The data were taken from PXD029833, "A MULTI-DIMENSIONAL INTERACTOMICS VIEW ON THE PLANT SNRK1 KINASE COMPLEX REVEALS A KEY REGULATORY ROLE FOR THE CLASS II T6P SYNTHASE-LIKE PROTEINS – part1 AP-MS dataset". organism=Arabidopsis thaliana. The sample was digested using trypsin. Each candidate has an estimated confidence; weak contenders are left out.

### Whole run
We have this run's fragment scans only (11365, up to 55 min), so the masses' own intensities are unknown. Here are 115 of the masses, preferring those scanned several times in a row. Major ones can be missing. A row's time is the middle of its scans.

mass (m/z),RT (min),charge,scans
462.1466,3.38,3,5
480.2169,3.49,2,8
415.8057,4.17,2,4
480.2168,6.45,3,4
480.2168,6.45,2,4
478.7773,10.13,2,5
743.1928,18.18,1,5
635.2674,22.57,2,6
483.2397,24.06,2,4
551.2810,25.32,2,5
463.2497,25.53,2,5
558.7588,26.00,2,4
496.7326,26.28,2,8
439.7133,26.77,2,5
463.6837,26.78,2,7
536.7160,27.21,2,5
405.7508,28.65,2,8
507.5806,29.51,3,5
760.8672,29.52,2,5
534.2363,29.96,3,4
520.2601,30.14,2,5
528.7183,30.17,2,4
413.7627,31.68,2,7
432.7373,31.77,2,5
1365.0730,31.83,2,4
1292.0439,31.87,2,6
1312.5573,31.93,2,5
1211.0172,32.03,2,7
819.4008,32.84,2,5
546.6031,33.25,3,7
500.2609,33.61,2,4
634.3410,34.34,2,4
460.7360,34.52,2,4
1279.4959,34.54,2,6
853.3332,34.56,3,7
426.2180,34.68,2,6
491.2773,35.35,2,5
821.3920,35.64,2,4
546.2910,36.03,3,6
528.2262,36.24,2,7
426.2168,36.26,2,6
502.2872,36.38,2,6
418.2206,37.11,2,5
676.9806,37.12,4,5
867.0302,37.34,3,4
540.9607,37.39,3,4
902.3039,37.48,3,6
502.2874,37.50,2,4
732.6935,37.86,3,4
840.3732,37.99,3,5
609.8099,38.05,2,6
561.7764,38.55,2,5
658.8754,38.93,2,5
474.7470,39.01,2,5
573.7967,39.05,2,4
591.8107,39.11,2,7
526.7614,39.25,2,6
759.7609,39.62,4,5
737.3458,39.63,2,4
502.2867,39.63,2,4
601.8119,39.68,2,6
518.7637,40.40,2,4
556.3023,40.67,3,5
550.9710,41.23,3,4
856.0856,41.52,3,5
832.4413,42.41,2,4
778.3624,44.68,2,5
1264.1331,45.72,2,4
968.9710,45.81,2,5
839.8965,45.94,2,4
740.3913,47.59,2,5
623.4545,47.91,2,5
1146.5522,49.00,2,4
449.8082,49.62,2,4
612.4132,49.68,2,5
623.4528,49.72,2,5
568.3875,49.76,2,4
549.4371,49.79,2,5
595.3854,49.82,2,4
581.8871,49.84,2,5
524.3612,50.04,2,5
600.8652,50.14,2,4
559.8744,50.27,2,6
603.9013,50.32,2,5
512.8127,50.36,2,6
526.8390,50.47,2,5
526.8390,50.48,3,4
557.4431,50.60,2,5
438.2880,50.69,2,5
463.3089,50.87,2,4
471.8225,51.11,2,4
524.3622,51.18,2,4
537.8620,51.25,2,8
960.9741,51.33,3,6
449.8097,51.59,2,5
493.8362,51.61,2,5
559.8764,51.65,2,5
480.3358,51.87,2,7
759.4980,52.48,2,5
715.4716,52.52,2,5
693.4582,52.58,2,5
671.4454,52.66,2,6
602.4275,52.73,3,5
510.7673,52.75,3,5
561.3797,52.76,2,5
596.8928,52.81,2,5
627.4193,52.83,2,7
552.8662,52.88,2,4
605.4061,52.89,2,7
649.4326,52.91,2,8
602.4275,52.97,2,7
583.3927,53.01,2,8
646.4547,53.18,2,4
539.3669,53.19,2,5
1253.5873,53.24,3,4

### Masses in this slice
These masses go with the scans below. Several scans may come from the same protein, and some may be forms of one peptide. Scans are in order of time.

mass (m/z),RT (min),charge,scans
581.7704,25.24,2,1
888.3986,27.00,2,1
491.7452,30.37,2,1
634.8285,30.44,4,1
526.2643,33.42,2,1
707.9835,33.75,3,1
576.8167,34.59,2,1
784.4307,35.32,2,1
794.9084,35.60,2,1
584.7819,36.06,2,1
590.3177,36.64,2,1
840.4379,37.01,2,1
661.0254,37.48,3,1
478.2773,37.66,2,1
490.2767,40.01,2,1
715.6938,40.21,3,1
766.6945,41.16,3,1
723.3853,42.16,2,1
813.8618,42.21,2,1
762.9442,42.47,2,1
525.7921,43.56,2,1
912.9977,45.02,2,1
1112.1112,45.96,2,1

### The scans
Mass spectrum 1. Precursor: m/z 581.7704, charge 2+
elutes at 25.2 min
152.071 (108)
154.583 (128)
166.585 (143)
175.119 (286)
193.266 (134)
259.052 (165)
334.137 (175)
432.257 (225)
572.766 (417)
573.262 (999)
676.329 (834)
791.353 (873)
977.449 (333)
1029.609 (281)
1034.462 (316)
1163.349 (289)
Identified fragments: 175.119 y(1), 432.257 y(3), 676.329 y(5), 791.353 y(6), 977.449 y(8), 1034.462 y(9), 572.766 precursor-H2O²⁺, 573.262 precursor-NH3²⁺
Leading candidate: QGSVDDEKER (99%)
Source protein: U4/U6.U5 small nuclear ribonucleoprotein 27kDa protein domain-containing protein (AN1_LOCUS26025, A0A654GCW7)

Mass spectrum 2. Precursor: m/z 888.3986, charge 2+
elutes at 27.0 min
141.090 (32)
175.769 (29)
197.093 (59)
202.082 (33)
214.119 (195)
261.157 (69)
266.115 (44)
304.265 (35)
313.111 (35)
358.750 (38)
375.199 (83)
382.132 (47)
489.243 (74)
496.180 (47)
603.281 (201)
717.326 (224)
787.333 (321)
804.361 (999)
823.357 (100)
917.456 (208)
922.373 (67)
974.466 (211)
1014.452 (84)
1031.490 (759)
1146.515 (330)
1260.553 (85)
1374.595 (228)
Identified fragments: 261.157 y(2), 375.199 y(3), 489.243 y(4), 603.281 y(5), 717.326 y(6), 804.361 y(7), 917.456 y(8), 974.466 y(9), 1031.490 y(10), 1146.515 y(11), 1260.553 y(12), 1374.595 y(13), 214.119 b(2), 787.333 y(7)-NH3, 1014.452 y(10)-NH3, 197.093 b(2)-NH3, 202.082 internal-NS
Leading candidate: VNSTNNDGGISNNNNNK (99%)
Source protein: hypothetical protein (AT9943_LOCUS11762, A0A7G2EKI9)

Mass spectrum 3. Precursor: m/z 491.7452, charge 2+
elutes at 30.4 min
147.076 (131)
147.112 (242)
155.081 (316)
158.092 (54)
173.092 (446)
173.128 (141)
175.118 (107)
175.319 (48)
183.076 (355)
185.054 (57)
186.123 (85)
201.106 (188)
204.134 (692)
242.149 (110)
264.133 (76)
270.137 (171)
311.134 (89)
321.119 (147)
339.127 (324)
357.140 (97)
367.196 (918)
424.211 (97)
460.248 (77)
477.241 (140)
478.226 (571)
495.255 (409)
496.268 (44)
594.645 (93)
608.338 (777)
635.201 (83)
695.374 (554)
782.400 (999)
Identified fragments: 147.112 y(1), 204.134 y(2), 367.196 y(3), 495.255 y(4), 608.338 y(5), 695.374 y(6), 782.400 y(7), 186.123 y(2)-H2O, 477.241 y(4)-H2O, 478.226 y(4)-NH3, 183.076 b(2)-H2O, 357.140 b(4)-H2O, 173.092 a(2), 242.149 internal-LQ
Leading candidate: EASSLQYGK (99%)
Source protein: Pre-mRNA-splicing factor SYF2 (C24_LOCUS7879, A0A5S9WYU9)

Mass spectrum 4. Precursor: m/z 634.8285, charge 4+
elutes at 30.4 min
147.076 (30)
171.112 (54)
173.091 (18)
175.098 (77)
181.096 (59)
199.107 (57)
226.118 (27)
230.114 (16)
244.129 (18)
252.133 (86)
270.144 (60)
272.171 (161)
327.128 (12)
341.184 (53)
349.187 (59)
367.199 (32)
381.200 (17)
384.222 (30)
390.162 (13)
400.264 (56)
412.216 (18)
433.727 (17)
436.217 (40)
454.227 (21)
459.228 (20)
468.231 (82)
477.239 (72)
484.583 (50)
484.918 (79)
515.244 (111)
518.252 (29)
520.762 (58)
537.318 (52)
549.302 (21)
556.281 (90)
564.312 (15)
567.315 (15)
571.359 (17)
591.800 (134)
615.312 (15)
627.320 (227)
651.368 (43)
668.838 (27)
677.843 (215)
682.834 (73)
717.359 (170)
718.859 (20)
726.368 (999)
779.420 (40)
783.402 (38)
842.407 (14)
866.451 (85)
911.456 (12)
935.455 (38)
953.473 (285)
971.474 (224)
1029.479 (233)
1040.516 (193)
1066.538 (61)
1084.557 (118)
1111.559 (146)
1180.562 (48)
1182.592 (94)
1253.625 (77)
Identified fragments: 272.171 y(2), 400.264 y(3), 537.318 y(4), 651.368 y(5), 779.420 y(6), 866.451 y(7), 433.727 y(7)²⁺, 953.473 y(8), 1040.516 y(9), 520.762 y(9)²⁺, 1111.559 y(10), 556.281 y(10)²⁺, 1182.592 y(11), 591.800 y(11)²⁺, 1253.625 y(12), 627.320 y(12)²⁺, 677.843 y(13)²⁺, 726.368 y(14)²⁺, 484.583 y(14)³⁺, 390.162 b(4), 518.252 b(5), 615.312 b(6), 783.402 b(8), 971.474 b(10), 1084.557 b(11), 717.359 y(14)-H2O²⁺, 477.239 b(10)-H2O²⁺, 1066.538 b(11)-H2O, 668.838 b(14)-NH3²⁺, 147.076 a(2), 171.112 internal-PT-CO, 173.091 internal-AT, 181.096 internal-PT-H2O, 199.107 internal-PT, 226.118 internal-TAA-H2O, 230.114 internal-AAS, 244.129 internal-TAA, 252.133 internal-PAT-H2O, 270.144 internal-PAT, 367.199 internal-PPAT, 412.216 internal-PTAAA, 454.227 internal-PPATS, 567.315 internal-PPATSI, 484.918 y(14)³⁺ M+1
Leading candidate: SSTNKPPATSIPTAAASSSQNHKPR via the M+1 peak (99%)
Source protein: hypothetical protein (AT9943_LOCUS11762, A0A7G2EKI9)

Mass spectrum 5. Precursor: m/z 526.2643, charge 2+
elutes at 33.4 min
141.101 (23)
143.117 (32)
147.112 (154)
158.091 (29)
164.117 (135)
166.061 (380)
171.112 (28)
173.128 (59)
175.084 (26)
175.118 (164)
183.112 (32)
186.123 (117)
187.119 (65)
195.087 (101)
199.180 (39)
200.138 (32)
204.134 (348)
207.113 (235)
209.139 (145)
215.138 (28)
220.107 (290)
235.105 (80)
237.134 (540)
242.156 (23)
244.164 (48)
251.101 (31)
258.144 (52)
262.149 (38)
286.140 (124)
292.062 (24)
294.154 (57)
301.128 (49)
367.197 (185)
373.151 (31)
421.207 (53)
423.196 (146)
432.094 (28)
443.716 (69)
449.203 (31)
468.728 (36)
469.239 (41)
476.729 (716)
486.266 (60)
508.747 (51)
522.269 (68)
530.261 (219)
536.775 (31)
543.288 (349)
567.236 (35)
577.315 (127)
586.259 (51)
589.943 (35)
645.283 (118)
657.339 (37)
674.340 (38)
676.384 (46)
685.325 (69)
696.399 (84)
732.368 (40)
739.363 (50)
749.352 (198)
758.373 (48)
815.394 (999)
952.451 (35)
Identified fragments: 147.112 y(1), 204.134 y(2), 367.197 y(3), 530.261 y(4), 645.283 y(5), 758.373 y(6), 815.394 y(7), 952.451 y(8), 476.729 y(8)²⁺, 237.134 b(2), 294.154 b(3), 522.269 b(5), 685.325 b(6), 186.123 y(2)-H2O, 209.139 a(2), 657.339 a(6), 143.117 internal-GL-CO, 171.112 internal-GL, 195.087 internal-HG, 286.140 internal-GLD, 423.196 internal-HGLD, 449.203 internal-GLDY
Leading candidate: VHGLDYYGK (99%)
Source protein: Serrate RNA effector molecule (SE, Q9ZVD0)

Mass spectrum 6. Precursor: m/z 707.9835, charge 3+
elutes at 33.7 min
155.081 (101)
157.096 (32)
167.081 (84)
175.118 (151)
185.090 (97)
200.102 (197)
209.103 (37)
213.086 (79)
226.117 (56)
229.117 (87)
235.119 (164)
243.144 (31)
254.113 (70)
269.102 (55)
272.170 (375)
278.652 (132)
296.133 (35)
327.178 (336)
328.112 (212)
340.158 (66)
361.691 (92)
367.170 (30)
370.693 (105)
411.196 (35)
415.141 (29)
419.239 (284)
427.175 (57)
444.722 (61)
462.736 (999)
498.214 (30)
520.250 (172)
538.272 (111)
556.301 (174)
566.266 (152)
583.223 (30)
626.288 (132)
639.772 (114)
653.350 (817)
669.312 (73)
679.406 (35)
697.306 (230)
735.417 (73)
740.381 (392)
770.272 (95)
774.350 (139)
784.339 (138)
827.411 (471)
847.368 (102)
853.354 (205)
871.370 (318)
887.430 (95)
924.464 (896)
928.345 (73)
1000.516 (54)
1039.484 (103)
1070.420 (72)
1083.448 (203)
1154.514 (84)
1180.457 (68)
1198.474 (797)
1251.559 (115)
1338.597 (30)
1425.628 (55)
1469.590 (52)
Identified fragments: 175.118 y(1), 272.170 y(2), 419.239 y(3), 556.301 y(4), 278.652 y(4)²⁺, 653.350 y(5), 327.178 y(5)²⁺, 740.381 y(6), 370.693 y(6)²⁺, 827.411 y(7), 924.464 y(8), 462.736 y(8)²⁺, 1039.484 y(9), 520.250 y(9)²⁺, 1154.514 y(10), 1251.559 y(11), 626.288 y(11)²⁺, 1338.597 y(12), 1425.628 y(13), 847.368 y(15)²⁺, 200.102 b(3), 566.266 b(7), 697.306 b(8), 784.339 b(9), 871.370 b(10), 1083.448 b(12), 1198.474 b(13), 1469.590 b(16), 361.691 y(6)-H2O²⁺, 340.158 b(5)-H2O, 411.196 b(6)-H2O, 853.354 b(10)-H2O, 1180.457 b(13)-H2O, 538.272 a(7), 669.312 a(8), 157.096 internal-SP-CO, 167.081 internal-SP-H2O, 185.090 internal-SP, 209.103 internal-AH, 213.086 internal-PD, 235.119 internal-PH, 296.133 internal-SAH, 328.112 internal-PDD, 367.170 internal-ASAH, 415.141 internal-SPDD, 427.175 internal-SAHM
Leading candidate: GAAASAHMSSPDDPSSPHFPR (99%)
Source protein: Uncharacterized protein F15G16.80 (F15G16.80, Q9M369)

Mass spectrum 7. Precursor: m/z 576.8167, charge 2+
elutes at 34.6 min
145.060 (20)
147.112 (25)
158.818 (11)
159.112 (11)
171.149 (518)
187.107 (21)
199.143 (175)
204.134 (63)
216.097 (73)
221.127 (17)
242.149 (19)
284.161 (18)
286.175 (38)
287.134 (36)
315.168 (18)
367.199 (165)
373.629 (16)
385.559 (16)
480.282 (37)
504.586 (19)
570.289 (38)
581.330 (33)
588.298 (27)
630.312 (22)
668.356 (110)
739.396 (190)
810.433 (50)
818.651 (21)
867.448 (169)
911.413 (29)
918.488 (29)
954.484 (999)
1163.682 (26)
Identified fragments: 147.112 y(1), 204.134 y(2), 367.199 y(3), 480.282 y(4), 581.330 y(5), 668.356 y(6), 739.396 y(7), 810.433 y(8), 867.448 y(9), 954.484 y(10), 199.143 b(2), 286.175 b(3), 187.107 y(2)-NH3, 171.149 a(2), 145.060 internal-SG, 216.097 internal-SGA, 287.134 internal-SGAA
Leading candidate: VVSGAASTLYGK (99%)
Source protein: Uncharacterized protein F15G16.80 (F15G16.80, Q9M369)

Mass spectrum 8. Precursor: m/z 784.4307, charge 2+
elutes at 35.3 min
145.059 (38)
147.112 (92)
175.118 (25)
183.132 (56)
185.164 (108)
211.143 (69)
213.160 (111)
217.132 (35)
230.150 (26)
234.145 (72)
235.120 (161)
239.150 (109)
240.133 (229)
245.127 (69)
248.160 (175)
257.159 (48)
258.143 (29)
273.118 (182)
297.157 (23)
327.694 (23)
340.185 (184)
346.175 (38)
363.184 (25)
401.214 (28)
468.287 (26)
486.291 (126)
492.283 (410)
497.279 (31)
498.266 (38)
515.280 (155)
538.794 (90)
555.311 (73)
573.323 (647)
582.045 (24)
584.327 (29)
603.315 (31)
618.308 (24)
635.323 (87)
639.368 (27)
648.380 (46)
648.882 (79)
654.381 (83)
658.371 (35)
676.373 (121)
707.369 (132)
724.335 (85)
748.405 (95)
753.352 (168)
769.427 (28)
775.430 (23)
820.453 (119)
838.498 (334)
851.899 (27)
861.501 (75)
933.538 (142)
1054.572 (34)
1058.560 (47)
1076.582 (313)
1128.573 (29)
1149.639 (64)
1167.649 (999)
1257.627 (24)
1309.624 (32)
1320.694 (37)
Identified fragments: 147.112 y(1), 248.160 y(2), 492.283 y(4), 707.369 y(6), 820.453 y(7), 933.538 y(8), 1167.649 y(10), 584.327 y(10)²⁺, 648.380 y(11)²⁺, 145.059 b(2), 273.118 b(3), 401.214 b(4), 498.266 b(5), 635.323 b(6), 748.405 b(7), 1076.582 b(10), 538.794 b(10)²⁺, 1320.694 b(12), 230.150 y(2)-H2O, 603.315 y(5)-NH3, 1149.639 y(10)-H2O, 639.368 y(11)-H2O²⁺, 245.127 a(3), 775.430 precursor-H2O²⁺, 235.120 internal-PH, 257.159 internal-QK, 346.175 internal-PFT, 676.373 internal-PHLLSQ
Leading candidate: SGQKPHLLSQPFTK (99%)
Source protein: FCS-Like Zinc finger 10 (FLZ10, Q9LYE4)

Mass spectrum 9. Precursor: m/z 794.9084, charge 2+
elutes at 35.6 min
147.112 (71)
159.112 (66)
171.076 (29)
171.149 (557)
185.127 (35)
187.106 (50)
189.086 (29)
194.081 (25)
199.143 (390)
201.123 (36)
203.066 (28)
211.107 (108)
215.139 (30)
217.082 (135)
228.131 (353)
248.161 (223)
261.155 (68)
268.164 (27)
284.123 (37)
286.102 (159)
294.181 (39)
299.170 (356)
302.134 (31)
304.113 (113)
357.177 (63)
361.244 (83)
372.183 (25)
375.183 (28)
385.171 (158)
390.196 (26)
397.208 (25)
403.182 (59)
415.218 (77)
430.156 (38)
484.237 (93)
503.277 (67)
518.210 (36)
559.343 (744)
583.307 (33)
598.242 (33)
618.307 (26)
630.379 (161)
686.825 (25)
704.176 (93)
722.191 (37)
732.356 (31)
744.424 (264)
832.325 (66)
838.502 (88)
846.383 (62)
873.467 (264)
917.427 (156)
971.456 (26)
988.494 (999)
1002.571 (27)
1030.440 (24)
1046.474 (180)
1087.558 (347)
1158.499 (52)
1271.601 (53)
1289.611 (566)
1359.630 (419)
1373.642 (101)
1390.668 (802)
Identified fragments: 147.112 y(1), 248.161 y(2), 361.244 y(3), 559.343 y(5), 630.379 y(6), 744.424 y(7), 873.467 y(8), 988.494 y(9), 1087.558 y(10), 1289.611 y(12), 1390.668 y(13), 199.143 b(2), 415.218 b(4), 1271.601 y(12)-H2O, 1373.642 y(13)-NH3, 397.208 b(4)-H2O, 484.237 b(5)-H2O, 583.307 b(6)-H2O, 171.149 a(2), 159.112 internal-SV-CO, 187.106 internal-SV, 189.086 internal-TD-CO, 201.123 internal-VT, 203.066 internal-DS, 215.139 internal-TI, 217.082 internal-TD, 284.123 internal-DSV-H2O, 286.102 internal-TDS-H2O, 302.134 internal-DSV, 304.113 internal-TDS, 403.182 internal-VTDS, 430.156 internal-DENA
Leading candidate: VVTDSVDENAPTITK (99%)
Source protein: U4/U6.U5 small nuclear ribonucleoprotein 27kDa protein domain-containing protein (AN1_LOCUS26025, A0A654GCW7)
Apparently also in the isolation window: VQALEEANNDLENK, charge 2, m/z 793.89; its peaks: 261.155 y(2), 299.170 b(3), 390.196 y(3), 618.307 y(5), 917.427 y(8), 1046.474 y(9), 1359.630 y(12)

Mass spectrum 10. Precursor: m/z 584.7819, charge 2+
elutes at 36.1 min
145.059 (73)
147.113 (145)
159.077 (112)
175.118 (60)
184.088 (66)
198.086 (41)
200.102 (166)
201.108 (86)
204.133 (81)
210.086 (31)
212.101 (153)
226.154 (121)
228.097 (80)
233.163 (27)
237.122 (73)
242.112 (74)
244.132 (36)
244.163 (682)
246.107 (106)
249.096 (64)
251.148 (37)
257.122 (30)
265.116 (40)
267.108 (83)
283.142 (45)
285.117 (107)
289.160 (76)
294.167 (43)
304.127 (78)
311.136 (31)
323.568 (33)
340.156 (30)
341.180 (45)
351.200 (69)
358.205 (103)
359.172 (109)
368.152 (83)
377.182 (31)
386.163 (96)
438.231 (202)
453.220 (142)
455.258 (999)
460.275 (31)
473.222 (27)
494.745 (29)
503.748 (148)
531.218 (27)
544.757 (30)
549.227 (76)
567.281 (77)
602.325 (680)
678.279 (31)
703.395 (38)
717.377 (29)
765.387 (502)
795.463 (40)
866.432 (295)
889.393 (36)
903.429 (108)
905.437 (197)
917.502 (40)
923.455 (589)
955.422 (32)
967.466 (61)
Identified fragments: 147.113 y(1), 244.163 y(2), 358.205 y(3), 455.258 y(4), 602.325 y(5), 765.387 y(6), 866.432 y(7), 923.455 y(8), 145.059 b(2), 246.107 b(3), 226.154 y(2)-H2O, 341.180 y(3)-NH3, 438.231 y(4)-NH3, 905.437 y(8)-H2O, 503.748 y(9)-H2O²⁺, 228.097 b(3)-H2O, 285.117 b(4)-H2O, 386.163 b(5)-H2O, 549.227 b(6)-H2O, 212.101 internal-PN, 237.122 internal-TY-CO, 265.116 internal-TY, 283.142 internal-YF-CO, 311.136 internal-YF
Leading candidate: SGTGTYFPNPK (90%)
Source protein: Uncharacterized protein F15G16.80 (F15G16.80, Q9M369)

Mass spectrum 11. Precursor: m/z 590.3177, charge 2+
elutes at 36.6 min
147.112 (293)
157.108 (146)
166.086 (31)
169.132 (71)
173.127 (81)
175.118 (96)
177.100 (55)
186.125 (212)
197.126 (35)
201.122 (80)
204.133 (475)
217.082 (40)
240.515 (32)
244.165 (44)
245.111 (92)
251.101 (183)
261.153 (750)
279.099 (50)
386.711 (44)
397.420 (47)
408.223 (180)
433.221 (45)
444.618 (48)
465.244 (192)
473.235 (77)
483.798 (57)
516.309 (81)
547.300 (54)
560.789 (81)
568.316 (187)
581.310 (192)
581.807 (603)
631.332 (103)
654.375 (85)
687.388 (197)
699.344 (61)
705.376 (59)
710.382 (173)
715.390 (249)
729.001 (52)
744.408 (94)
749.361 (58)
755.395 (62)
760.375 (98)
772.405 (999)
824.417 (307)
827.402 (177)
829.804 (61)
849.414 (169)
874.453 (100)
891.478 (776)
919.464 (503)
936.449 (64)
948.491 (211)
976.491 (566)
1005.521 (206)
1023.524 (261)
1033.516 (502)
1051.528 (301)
Identified fragments: 147.112 y(1), 204.133 y(2), 261.153 y(3), 408.223 y(4), 465.244 y(5), 699.344 y(7), 827.402 y(9), 1023.524 y(11), 568.316 b(6), 715.390 b(7), 772.405 b(8), 386.711 b(8)²⁺, 919.464 b(9), 976.491 b(10), 1033.516 b(11), 186.125 y(2)-H2O, 1005.521 y(11)-H2O, 687.388 a(7), 744.408 a(8), 891.478 a(9), 581.310 precursor-H2O²⁺, 581.807 precursor-NH3²⁺, 169.132 internal-PV-CO, 197.126 internal-PV
Leading candidate: RPVGASFGFGGK (99%)
Source protein: Protein transport protein SEC31 homolog B (SEC31B, Q8L611)

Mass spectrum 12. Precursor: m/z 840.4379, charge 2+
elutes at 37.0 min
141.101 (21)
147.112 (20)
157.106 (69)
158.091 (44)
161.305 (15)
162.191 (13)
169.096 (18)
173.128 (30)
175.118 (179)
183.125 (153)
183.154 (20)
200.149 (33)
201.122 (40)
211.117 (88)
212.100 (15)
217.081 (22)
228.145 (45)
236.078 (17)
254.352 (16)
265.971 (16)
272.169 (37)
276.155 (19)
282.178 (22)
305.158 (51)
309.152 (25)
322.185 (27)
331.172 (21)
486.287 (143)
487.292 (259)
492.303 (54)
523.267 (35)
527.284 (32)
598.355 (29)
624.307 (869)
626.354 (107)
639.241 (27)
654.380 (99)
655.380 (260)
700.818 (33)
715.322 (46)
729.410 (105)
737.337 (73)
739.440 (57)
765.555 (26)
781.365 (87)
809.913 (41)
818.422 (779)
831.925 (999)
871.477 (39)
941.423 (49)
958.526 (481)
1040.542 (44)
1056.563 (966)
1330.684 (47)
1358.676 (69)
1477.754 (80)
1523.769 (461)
Identified fragments: 175.118 y(1), 322.185 y(2), 523.267 y(4), 624.307 y(5), 941.423 y(8), 1523.769 y(14), 228.145 b(2), 527.284 b(5), 626.354 b(6), 739.440 b(7), 1056.563 b(10), 1358.676 b(13), 157.106 y(1)-H2O, 158.091 y(1)-NH3, 305.158 y(2)-NH3, 211.117 b(2)-NH3, 200.149 a(2), 1330.684 a(13), 831.925 precursor-NH3²⁺, 141.101 internal-AP-CO, 169.096 internal-AP, 173.128 internal-TV-CO, 201.122 internal-TV, 217.081 internal-TD
Leading candidate: RAPTTVLTTDTSNFR (99%)
Source protein: hypothetical protein (AT9943_LOCUS23111, A0A7G2FQ40)

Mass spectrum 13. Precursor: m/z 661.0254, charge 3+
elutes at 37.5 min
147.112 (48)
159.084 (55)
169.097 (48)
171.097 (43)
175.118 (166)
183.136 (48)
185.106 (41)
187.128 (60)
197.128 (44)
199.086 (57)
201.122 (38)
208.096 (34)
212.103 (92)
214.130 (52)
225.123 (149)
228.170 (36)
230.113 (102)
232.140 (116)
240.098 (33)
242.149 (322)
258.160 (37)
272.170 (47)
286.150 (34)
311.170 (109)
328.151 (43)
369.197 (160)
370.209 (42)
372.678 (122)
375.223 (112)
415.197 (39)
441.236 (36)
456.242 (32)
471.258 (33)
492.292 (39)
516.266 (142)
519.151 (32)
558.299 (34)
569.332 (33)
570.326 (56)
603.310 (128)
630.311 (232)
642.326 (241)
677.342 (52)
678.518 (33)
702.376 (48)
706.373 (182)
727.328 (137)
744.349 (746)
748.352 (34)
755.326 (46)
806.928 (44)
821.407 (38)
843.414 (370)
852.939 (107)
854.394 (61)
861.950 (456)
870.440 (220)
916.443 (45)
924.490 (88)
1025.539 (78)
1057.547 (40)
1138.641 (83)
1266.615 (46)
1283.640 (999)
Identified fragments: 175.118 y(1), 232.140 y(2), 369.197 y(3), 185.106 y(3)²⁺, 516.266 y(4), 630.311 y(5), 744.349 y(6), 372.678 y(6)²⁺, 843.414 y(7), 1057.547 y(9), 1283.640 y(11), 642.326 y(11)²⁺, 706.373 y(12)²⁺, 242.149 b(2), 370.209 b(3), 471.258 b(4), 570.326 b(5), 1138.641 b(10), 806.928 b(14)²⁺, 214.130 y(2)-H2O, 727.328 y(6)-NH3, 1266.615 y(11)-NH3, 861.950 y(15)-NH3²⁺, 225.123 b(2)-NH3, 201.122 internal-TV, 212.103 internal-QT-H2O, 228.170 internal-VK, 230.113 internal-QT, 328.151 internal-PET, 441.236 internal-PETL, 456.242 internal-KPET
Leading candidate: LQQTVKPETLVNNFHGR (99%)
Source protein: Uncharacterized protein F15G16.80 (F15G16.80, Q9M369)

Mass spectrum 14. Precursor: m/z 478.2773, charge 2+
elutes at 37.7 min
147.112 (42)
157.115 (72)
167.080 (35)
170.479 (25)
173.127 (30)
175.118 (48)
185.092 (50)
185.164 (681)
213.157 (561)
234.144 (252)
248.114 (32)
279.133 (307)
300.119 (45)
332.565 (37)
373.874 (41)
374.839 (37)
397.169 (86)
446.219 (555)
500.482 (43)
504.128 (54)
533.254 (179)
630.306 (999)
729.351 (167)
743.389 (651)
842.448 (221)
Identified fragments: 147.112 y(1), 234.144 y(2), 446.219 y(4), 533.254 y(5), 630.306 y(6), 743.389 y(7), 213.157 b(2), 185.164 a(2), 167.080 internal-PS-H2O, 185.092 internal-PS, 300.119 internal-SPD, 397.169 internal-PSPD
Leading candidate: IVLPSPDSK (99%)
Source protein: FCS-Like Zinc finger 10 (FLZ10, Q9LYE4)

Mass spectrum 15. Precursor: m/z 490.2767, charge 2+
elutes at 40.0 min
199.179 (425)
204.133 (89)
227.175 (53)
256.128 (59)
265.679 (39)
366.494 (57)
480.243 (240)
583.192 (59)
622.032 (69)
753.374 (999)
Identified fragments: 204.133 y(2), 480.243 y(4), 753.374 y(7), 227.175 b(2), 199.179 a(2)
Leading candidate: LISSVFEGK (90%)
Source protein: FCS-Like Zinc finger 10 (FLZ10, Q9LYE4)

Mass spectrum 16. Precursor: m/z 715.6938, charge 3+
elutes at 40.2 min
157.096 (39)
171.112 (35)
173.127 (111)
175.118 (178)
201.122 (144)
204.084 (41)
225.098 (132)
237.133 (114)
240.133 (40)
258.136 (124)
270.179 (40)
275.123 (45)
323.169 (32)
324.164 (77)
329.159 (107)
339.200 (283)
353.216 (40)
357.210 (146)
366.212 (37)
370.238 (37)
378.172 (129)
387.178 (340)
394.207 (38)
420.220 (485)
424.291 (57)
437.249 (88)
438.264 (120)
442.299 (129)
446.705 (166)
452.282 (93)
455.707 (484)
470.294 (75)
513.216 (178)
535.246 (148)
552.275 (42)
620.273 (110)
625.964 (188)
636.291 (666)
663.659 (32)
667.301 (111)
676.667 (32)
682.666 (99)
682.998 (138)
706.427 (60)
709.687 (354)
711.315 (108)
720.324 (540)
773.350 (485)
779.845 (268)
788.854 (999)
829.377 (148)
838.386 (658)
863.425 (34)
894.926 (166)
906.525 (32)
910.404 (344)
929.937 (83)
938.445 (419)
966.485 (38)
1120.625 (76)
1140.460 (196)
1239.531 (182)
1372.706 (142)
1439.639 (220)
Identified fragments: 175.118 y(1), 420.220 y(4), 535.246 y(5), 636.291 y(6), 773.350 y(7), 387.178 y(7)²⁺, 910.404 y(8), 455.707 y(8)²⁺, 513.216 y(9)²⁺, 1140.460 y(10), 1239.531 y(11), 620.273 y(11)²⁺, 1439.639 y(13), 720.324 y(13)²⁺, 788.854 y(14)²⁺, 838.386 y(15)²⁺, 894.926 y(16)²⁺, 938.445 y(17)²⁺, 625.964 y(17)³⁺, 663.659 y(18)³⁺, 682.666 y(19)³⁺, 157.096 b(2), 270.179 b(3), 357.210 b(4), 470.294 b(5), 706.427 b(7), 906.525 b(9), 1120.625 b(11), 1372.706 b(13), 863.425 b(16)²⁺, 378.172 y(7)-H2O²⁺, 446.705 y(8)-H2O²⁺, 711.315 y(13)-H2O²⁺, 779.845 y(14)-H2O²⁺, 829.377 y(15)-H2O²⁺, 929.937 y(17)-NH3²⁺, 339.200 b(4)-H2O, 452.282 b(5)-H2O, 442.299 a(5), 709.687 precursor-H2O³⁺, 171.112 internal-GL, 173.127 internal-LS-CO, 201.122 internal-LS, 225.098 internal-HS, 237.133 internal-VH, 275.123 internal-HH, 324.164 internal-VHS, 437.249 internal-SIVH, 682.998 y(19)³⁺ M+1
Leading candidate: VGLSIVHSLVDDHHTDSSAR (99%)
Source protein: a variant or close relative of FCS-Like Zinc finger 10 (FLZ10, Q9LYE4)

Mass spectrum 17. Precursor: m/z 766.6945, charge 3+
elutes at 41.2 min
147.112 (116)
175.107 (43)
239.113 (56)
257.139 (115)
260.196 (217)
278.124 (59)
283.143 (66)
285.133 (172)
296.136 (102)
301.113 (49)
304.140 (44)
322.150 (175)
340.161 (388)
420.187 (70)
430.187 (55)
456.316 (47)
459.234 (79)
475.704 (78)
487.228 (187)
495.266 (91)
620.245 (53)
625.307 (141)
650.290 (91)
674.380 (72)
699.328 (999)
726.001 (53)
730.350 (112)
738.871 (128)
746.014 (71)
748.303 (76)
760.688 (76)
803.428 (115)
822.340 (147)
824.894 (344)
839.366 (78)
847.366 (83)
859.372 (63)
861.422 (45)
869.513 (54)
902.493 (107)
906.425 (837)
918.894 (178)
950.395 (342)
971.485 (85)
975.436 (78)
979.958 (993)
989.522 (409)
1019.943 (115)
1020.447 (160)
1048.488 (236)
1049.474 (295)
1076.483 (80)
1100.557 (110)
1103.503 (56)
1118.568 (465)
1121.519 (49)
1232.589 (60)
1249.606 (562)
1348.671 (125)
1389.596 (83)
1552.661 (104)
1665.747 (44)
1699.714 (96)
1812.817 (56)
Identified fragments: 147.112 y(1), 260.196 y(2), 674.380 y(5), 803.428 y(6), 902.493 y(7), 989.522 y(8), 495.266 y(8)²⁺, 1118.568 y(9), 1249.606 y(10), 625.307 y(10)²⁺, 1348.671 y(11), 738.871 y(12)²⁺, 824.894 y(14)²⁺, 906.425 y(15)²⁺, 979.958 y(16)²⁺, 1048.488 y(17)²⁺, 699.328 y(17)³⁺, 340.161 b(3), 487.228 b(4), 650.290 b(5), 822.340 b(7), 950.395 b(8), 475.704 b(8)²⁺, 1049.474 b(9), 1019.943 b(17)²⁺, 1076.483 b(18)²⁺, 1100.557 y(9)-H2O, 1232.589 y(10)-NH3, 730.350 y(12)-NH3²⁺, 322.150 b(3)-H2O, 175.107 a(2), 459.234 a(4), 760.688 precursor-H2O³⁺, 239.113 internal-TH, 257.139 internal-HF-CO, 285.133 internal-HF, 301.113 internal-GDQ, 1020.447 b(17)²⁺ M+1
Leading candidate: TTHFYGDQVMESVEREELK (99%)
Source protein: FCS-Like Zinc finger 10 (FLZ10, Q9LYE4)

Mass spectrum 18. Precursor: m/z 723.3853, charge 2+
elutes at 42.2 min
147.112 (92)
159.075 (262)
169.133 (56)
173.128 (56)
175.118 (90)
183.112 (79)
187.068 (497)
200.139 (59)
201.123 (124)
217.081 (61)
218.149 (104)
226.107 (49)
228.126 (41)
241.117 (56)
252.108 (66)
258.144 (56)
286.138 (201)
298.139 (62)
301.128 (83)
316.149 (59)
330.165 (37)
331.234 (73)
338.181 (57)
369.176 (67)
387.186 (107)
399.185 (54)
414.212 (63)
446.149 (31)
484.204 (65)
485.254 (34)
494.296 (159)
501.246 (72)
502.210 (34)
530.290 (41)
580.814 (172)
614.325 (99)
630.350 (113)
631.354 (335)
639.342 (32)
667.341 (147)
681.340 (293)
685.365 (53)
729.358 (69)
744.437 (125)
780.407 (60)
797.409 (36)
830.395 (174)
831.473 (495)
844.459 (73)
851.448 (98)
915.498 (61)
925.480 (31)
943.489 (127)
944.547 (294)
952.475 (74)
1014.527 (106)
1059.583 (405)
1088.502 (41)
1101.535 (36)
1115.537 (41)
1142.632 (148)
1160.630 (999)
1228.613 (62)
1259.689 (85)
Identified fragments: 147.112 y(1), 218.149 y(2), 331.234 y(3), 494.296 y(4), 631.354 y(5), 744.437 y(6), 831.473 y(7), 944.547 y(8), 1059.583 y(9), 530.290 y(9)²⁺, 1160.630 y(10), 580.814 y(10)²⁺, 1259.689 y(11), 630.350 y(11)²⁺, 187.068 b(2), 286.138 b(3), 387.186 b(4), 502.210 b(5), 952.475 b(9), 1115.537 b(10), 1228.613 b(11), 200.139 y(2)-H2O, 201.123 y(2)-NH3, 614.325 y(5)-NH3, 1142.632 y(10)-H2O, 369.176 b(4)-H2O, 484.204 b(5)-H2O, 797.409 b(8)-H2O, 159.075 a(2), 258.144 a(3), 217.081 internal-TD, 298.139 internal-VTD-H2O, 301.128 internal-HY, 316.149 internal-VTD, 330.165 internal-TDL, 338.181 internal-SLH, 414.212 internal-LHY, 501.246 internal-SLHY
Leading candidate: DAVTDLSLHYLAK (99%)
Source protein: T-complex protein 1 subunit delta (CCT4, Q9LV21)

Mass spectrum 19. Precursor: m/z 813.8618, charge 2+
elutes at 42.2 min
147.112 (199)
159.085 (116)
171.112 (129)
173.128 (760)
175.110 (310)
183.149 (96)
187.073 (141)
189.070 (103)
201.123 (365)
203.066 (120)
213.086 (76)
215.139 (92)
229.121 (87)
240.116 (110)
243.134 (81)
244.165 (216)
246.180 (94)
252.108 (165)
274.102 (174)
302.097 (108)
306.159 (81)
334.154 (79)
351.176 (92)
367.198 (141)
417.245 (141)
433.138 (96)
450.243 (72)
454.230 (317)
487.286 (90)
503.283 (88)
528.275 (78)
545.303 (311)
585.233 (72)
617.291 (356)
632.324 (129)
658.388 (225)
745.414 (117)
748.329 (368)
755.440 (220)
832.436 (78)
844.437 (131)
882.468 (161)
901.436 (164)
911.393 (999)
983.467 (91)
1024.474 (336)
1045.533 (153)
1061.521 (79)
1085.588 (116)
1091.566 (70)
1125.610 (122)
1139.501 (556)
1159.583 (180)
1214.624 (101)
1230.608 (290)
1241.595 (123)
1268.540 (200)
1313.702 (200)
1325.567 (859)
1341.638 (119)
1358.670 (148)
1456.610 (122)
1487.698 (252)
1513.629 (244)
Identified fragments: 147.112 y(1), 367.198 y(3), 454.230 y(4), 617.291 y(5), 748.329 y(6), 911.393 y(7), 1024.474 y(8), 1139.501 y(9), 1268.540 y(10), 1325.567 y(11), 1456.610 y(12), 1513.629 y(13), 171.112 b(2), 585.233 b(6)-H2O, 302.097 internal-GED, 433.138 internal-MGED
Leading candidate: LGMGEDIYMYSGYK (99%)
Source protein: FCS-Like Zinc finger 10 (FLZ10, Q9LYE4)

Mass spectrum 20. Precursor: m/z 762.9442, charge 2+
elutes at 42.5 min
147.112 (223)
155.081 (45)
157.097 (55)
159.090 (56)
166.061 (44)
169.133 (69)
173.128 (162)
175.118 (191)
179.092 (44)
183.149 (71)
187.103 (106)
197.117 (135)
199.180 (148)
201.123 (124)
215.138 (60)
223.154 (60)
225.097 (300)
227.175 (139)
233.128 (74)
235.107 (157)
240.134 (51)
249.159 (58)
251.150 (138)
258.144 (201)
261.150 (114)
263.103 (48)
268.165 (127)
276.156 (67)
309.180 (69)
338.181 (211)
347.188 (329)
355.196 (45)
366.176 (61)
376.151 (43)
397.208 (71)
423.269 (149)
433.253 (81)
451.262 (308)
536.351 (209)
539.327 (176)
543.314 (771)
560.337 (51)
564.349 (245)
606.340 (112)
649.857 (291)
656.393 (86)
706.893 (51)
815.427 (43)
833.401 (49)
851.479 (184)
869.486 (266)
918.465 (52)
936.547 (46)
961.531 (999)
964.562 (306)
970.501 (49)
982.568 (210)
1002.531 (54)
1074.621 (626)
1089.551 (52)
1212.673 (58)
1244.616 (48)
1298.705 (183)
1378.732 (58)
Identified fragments: 147.112 y(1), 276.156 y(2), 347.188 y(3), 543.314 y(5), 656.393 y(6), 961.531 y(9), 1074.621 y(10), 606.340 y(11)²⁺, 1298.705 y(12), 649.857 y(12)²⁺, 227.175 b(2), 451.262 b(4), 564.349 b(5), 869.486 b(8), 982.568 b(9), 258.144 y(2)-H2O, 433.253 b(4)-H2O, 851.479 b(8)-H2O, 964.562 b(9)-H2O, 199.180 a(2), 423.269 a(4), 536.351 a(5), 173.128 internal-IS-CO, 201.123 internal-IS, 215.138 internal-TL, 223.154 internal-HL-CO, 225.097 internal-SH, 251.150 internal-HL, 268.165 internal-PVA, 338.181 internal-ISH, 397.208 internal-PVAE
Leading candidate: LISHLGFTLPVAEK (99%)
Source protein: Protein transport protein SEC31 homolog B (SEC31B, Q8L611)

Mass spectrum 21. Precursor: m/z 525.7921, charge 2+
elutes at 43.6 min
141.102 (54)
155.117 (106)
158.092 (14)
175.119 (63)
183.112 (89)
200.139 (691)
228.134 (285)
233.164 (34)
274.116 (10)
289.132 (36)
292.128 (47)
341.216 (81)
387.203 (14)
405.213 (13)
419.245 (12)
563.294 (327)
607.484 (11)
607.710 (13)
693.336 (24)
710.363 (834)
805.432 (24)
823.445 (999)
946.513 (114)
Identified fragments: 175.119 y(1), 419.245 y(3), 563.294 y(5), 710.363 y(6), 823.445 y(7), 228.134 b(2), 341.216 b(3), 158.092 y(1)-NH3, 289.132 y(2)-NH3, 693.336 y(6)-NH3, 805.432 y(7)-H2O, 200.139 a(2), 274.116 internal-FGS-H2O, 292.128 internal-FGS, 405.213 internal-IFGS
Leading candidate: NIIFGSLMR (99%)
Source protein: FCS-Like Zinc finger 10 (FLZ10, Q9LYE4)

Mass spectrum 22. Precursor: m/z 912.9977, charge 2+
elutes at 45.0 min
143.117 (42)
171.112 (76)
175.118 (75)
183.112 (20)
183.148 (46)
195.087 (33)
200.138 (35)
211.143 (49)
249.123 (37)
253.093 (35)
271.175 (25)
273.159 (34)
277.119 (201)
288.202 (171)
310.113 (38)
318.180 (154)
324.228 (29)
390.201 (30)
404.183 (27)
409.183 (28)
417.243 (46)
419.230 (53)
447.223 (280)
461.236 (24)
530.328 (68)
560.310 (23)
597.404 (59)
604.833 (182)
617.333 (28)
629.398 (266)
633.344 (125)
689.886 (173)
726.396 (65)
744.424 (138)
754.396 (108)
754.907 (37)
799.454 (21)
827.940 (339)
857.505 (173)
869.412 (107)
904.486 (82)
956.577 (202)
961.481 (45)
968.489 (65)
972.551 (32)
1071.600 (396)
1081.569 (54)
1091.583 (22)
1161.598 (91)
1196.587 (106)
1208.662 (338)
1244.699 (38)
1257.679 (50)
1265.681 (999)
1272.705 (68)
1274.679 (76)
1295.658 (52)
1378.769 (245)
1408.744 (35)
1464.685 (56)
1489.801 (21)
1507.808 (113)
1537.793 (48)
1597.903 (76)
Identified fragments: 175.118 y(1), 288.202 y(2), 417.243 y(3), 530.328 y(4), 629.398 y(5), 744.424 y(6), 857.505 y(7), 956.577 y(8), 1071.600 y(9), 1208.662 y(10), 604.833 y(10)²⁺, 1265.681 y(11), 633.344 y(11)²⁺, 1378.769 y(12), 689.886 y(12)²⁺, 1507.808 y(13), 827.940 y(14)²⁺, 171.112 b(2), 318.180 b(3), 447.223 b(4), 560.310 b(5), 617.333 b(6), 869.412 b(8), 968.489 b(9), 1081.569 b(10), 1196.587 b(11), 1295.658 b(12), 1408.744 b(13), 1537.793 b(14), 271.175 y(2)-NH3, 1489.801 y(13)-H2O, 143.117 a(2), 419.230 a(4), 904.486 precursor-NH3²⁺, 195.087 internal-GH, 249.123 internal-FE-CO, 253.093 internal-HD, 277.119 internal-FE, 310.113 internal-GHD, 390.201 internal-FEI, 409.183 internal-GHDV
Leading candidate: AVFEIGHDVIDVLELR (99%)
Source protein: FCS-Like Zinc finger 10 (FLZ10, Q9LYE4)

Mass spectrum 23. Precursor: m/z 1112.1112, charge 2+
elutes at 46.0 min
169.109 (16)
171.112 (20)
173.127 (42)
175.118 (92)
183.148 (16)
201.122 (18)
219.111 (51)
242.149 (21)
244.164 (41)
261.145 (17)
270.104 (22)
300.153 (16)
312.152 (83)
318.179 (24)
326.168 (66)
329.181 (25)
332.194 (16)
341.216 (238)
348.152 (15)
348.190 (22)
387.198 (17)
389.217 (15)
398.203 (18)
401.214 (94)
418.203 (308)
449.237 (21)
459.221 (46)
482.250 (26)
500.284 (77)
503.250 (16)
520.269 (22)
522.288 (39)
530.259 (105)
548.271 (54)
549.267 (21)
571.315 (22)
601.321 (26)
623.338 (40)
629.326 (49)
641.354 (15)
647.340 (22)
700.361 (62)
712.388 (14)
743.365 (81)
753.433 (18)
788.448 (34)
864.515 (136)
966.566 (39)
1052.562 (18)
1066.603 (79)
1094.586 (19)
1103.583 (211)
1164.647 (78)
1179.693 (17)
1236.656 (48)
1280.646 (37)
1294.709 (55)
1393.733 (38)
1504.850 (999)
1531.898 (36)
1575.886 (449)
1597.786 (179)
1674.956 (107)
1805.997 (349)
Identified fragments: 244.164 y(2), 341.216 y(3), 864.515 y(8), 1066.603 y(10), 1179.693 y(11), 1294.709 y(12), 1504.850 y(14), 1575.886 y(15), 788.448 y(15)²⁺, 1674.956 y(16), 548.271 b(5), 647.340 b(6), 312.152 b(3)-H2O, 459.221 b(4)-H2O, 530.259 b(5)-H2O, 629.326 b(6)-H2O, 700.361 b(7)-H2O, 171.112 internal-AV, 173.127 internal-SI-CO, 201.122 internal-SI, 219.111 internal-FA, 242.149 internal-AVA, 300.153 internal-TTP, 318.179 internal-FAV, 326.168 internal-PLD, 332.194 internal-IFA, 348.190 internal-SIF, 389.217 internal-FAVA
Leading candidate: ESIFAVAPLDLTTPVDVLPPK via the M+1 peak (90%)
Source protein: FCS-Like Zinc finger 10 (FLZ10, Q9LYE4)

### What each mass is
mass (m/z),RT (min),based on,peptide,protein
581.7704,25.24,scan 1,QGSVDDEKER,U4/U6.U5 small nuclear ribonucleoprotein 27kDa protein domain-containing protein (A0A654GCW7)
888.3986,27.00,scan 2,VNSTNNDGGISNNNNNK,hypothetical protein (A0A7G2EKI9)
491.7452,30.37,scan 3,EASSLQYGK,Pre-mRNA-splicing factor SYF2 (A0A5S9WYU9)
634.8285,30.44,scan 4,SSTNKPPATSIPTAAASSSQNHKPR via the M+1 peak,hypothetical protein (A0A7G2EKI9)
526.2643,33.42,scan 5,VHGLDYYGK,SE
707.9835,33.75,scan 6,GAAASAHMSSPDDPSSPHFPR,F15G16.80
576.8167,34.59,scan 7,VVSGAASTLYGK,F15G16.80
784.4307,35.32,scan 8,SGQKPHLLSQPFTK,FLZ10
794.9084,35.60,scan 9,VVTDSVDENAPTITK,U4/U6.U5 small nuclear ribonucleoprotein 27kDa protein domain-containing protein (A0A654GCW7)
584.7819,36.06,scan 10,SGTGTYFPNPK,F15G16.80
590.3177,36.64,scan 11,RPVGASFGFGGK,SEC31B
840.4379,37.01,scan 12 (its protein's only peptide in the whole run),RAPTTVLTTDTSNFR,hypothetical protein (A0A7G2FQ40) (rests on one peptide)
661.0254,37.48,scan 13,LQQTVKPETLVNNFHGR,F15G16.80
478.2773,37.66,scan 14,IVLPSPDSK,FLZ10
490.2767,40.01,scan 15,LISSVFEGK,FLZ10
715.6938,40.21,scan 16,VGLSIVHSLVDDHHTDSSAR,a variant or close relative of FLZ10
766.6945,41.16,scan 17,TTHFYGDQVMESVEREELK,FLZ10
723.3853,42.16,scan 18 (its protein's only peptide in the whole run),DAVTDLSLHYLAK,CCT4 (rests on one peptide)
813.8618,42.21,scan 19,LGMGEDIYMYSGYK,FLZ10
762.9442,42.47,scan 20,LISHLGFTLPVAEK,SEC31B
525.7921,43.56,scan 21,NIIFGSLMR,FLZ10
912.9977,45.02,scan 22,AVFEIGHDVIDVLELR,FLZ10
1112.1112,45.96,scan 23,ESIFAVAPLDLTTPVDVLPPK via the M+1 peak,FLZ10

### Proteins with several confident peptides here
- Scans 1 and 9: 2 peptides of U4/U6.U5 small nuclear ribonucleoprotein 27kDa protein domain-containing protein (AN1_LOCUS26025, A0A654GCW7). These scans cover residues 109-118 and 123-137 of its 219 residues.
- Scans 2 and 4: 2 peptides of hypothetical protein (AT9943_LOCUS11762, A0A7G2EKI9). These scans cover residues 10-51 of its 509 residues.
- Scans 6, 7, 10 and 13: 4 peptides of Uncharacterized protein F15G16.80 (F15G16.80, Q9M369). These scans cover residues 474-490, 828-839, 1102-1112 and 1281-1301 of its 1388 residues.
- Scans 8, 14, 15, 16, 17, 19, 21, 22 and 23: 9 peptides of FCS-Like Zinc finger 10 (FLZ10, Q9LYE4) or of its close relatives.
- Scans 11 and 20: 2 peptides of Protein transport protein SEC31 homolog B (SEC31B, Q8L611). These scans cover residues 362-373 and 460-473 of its 1104 residues.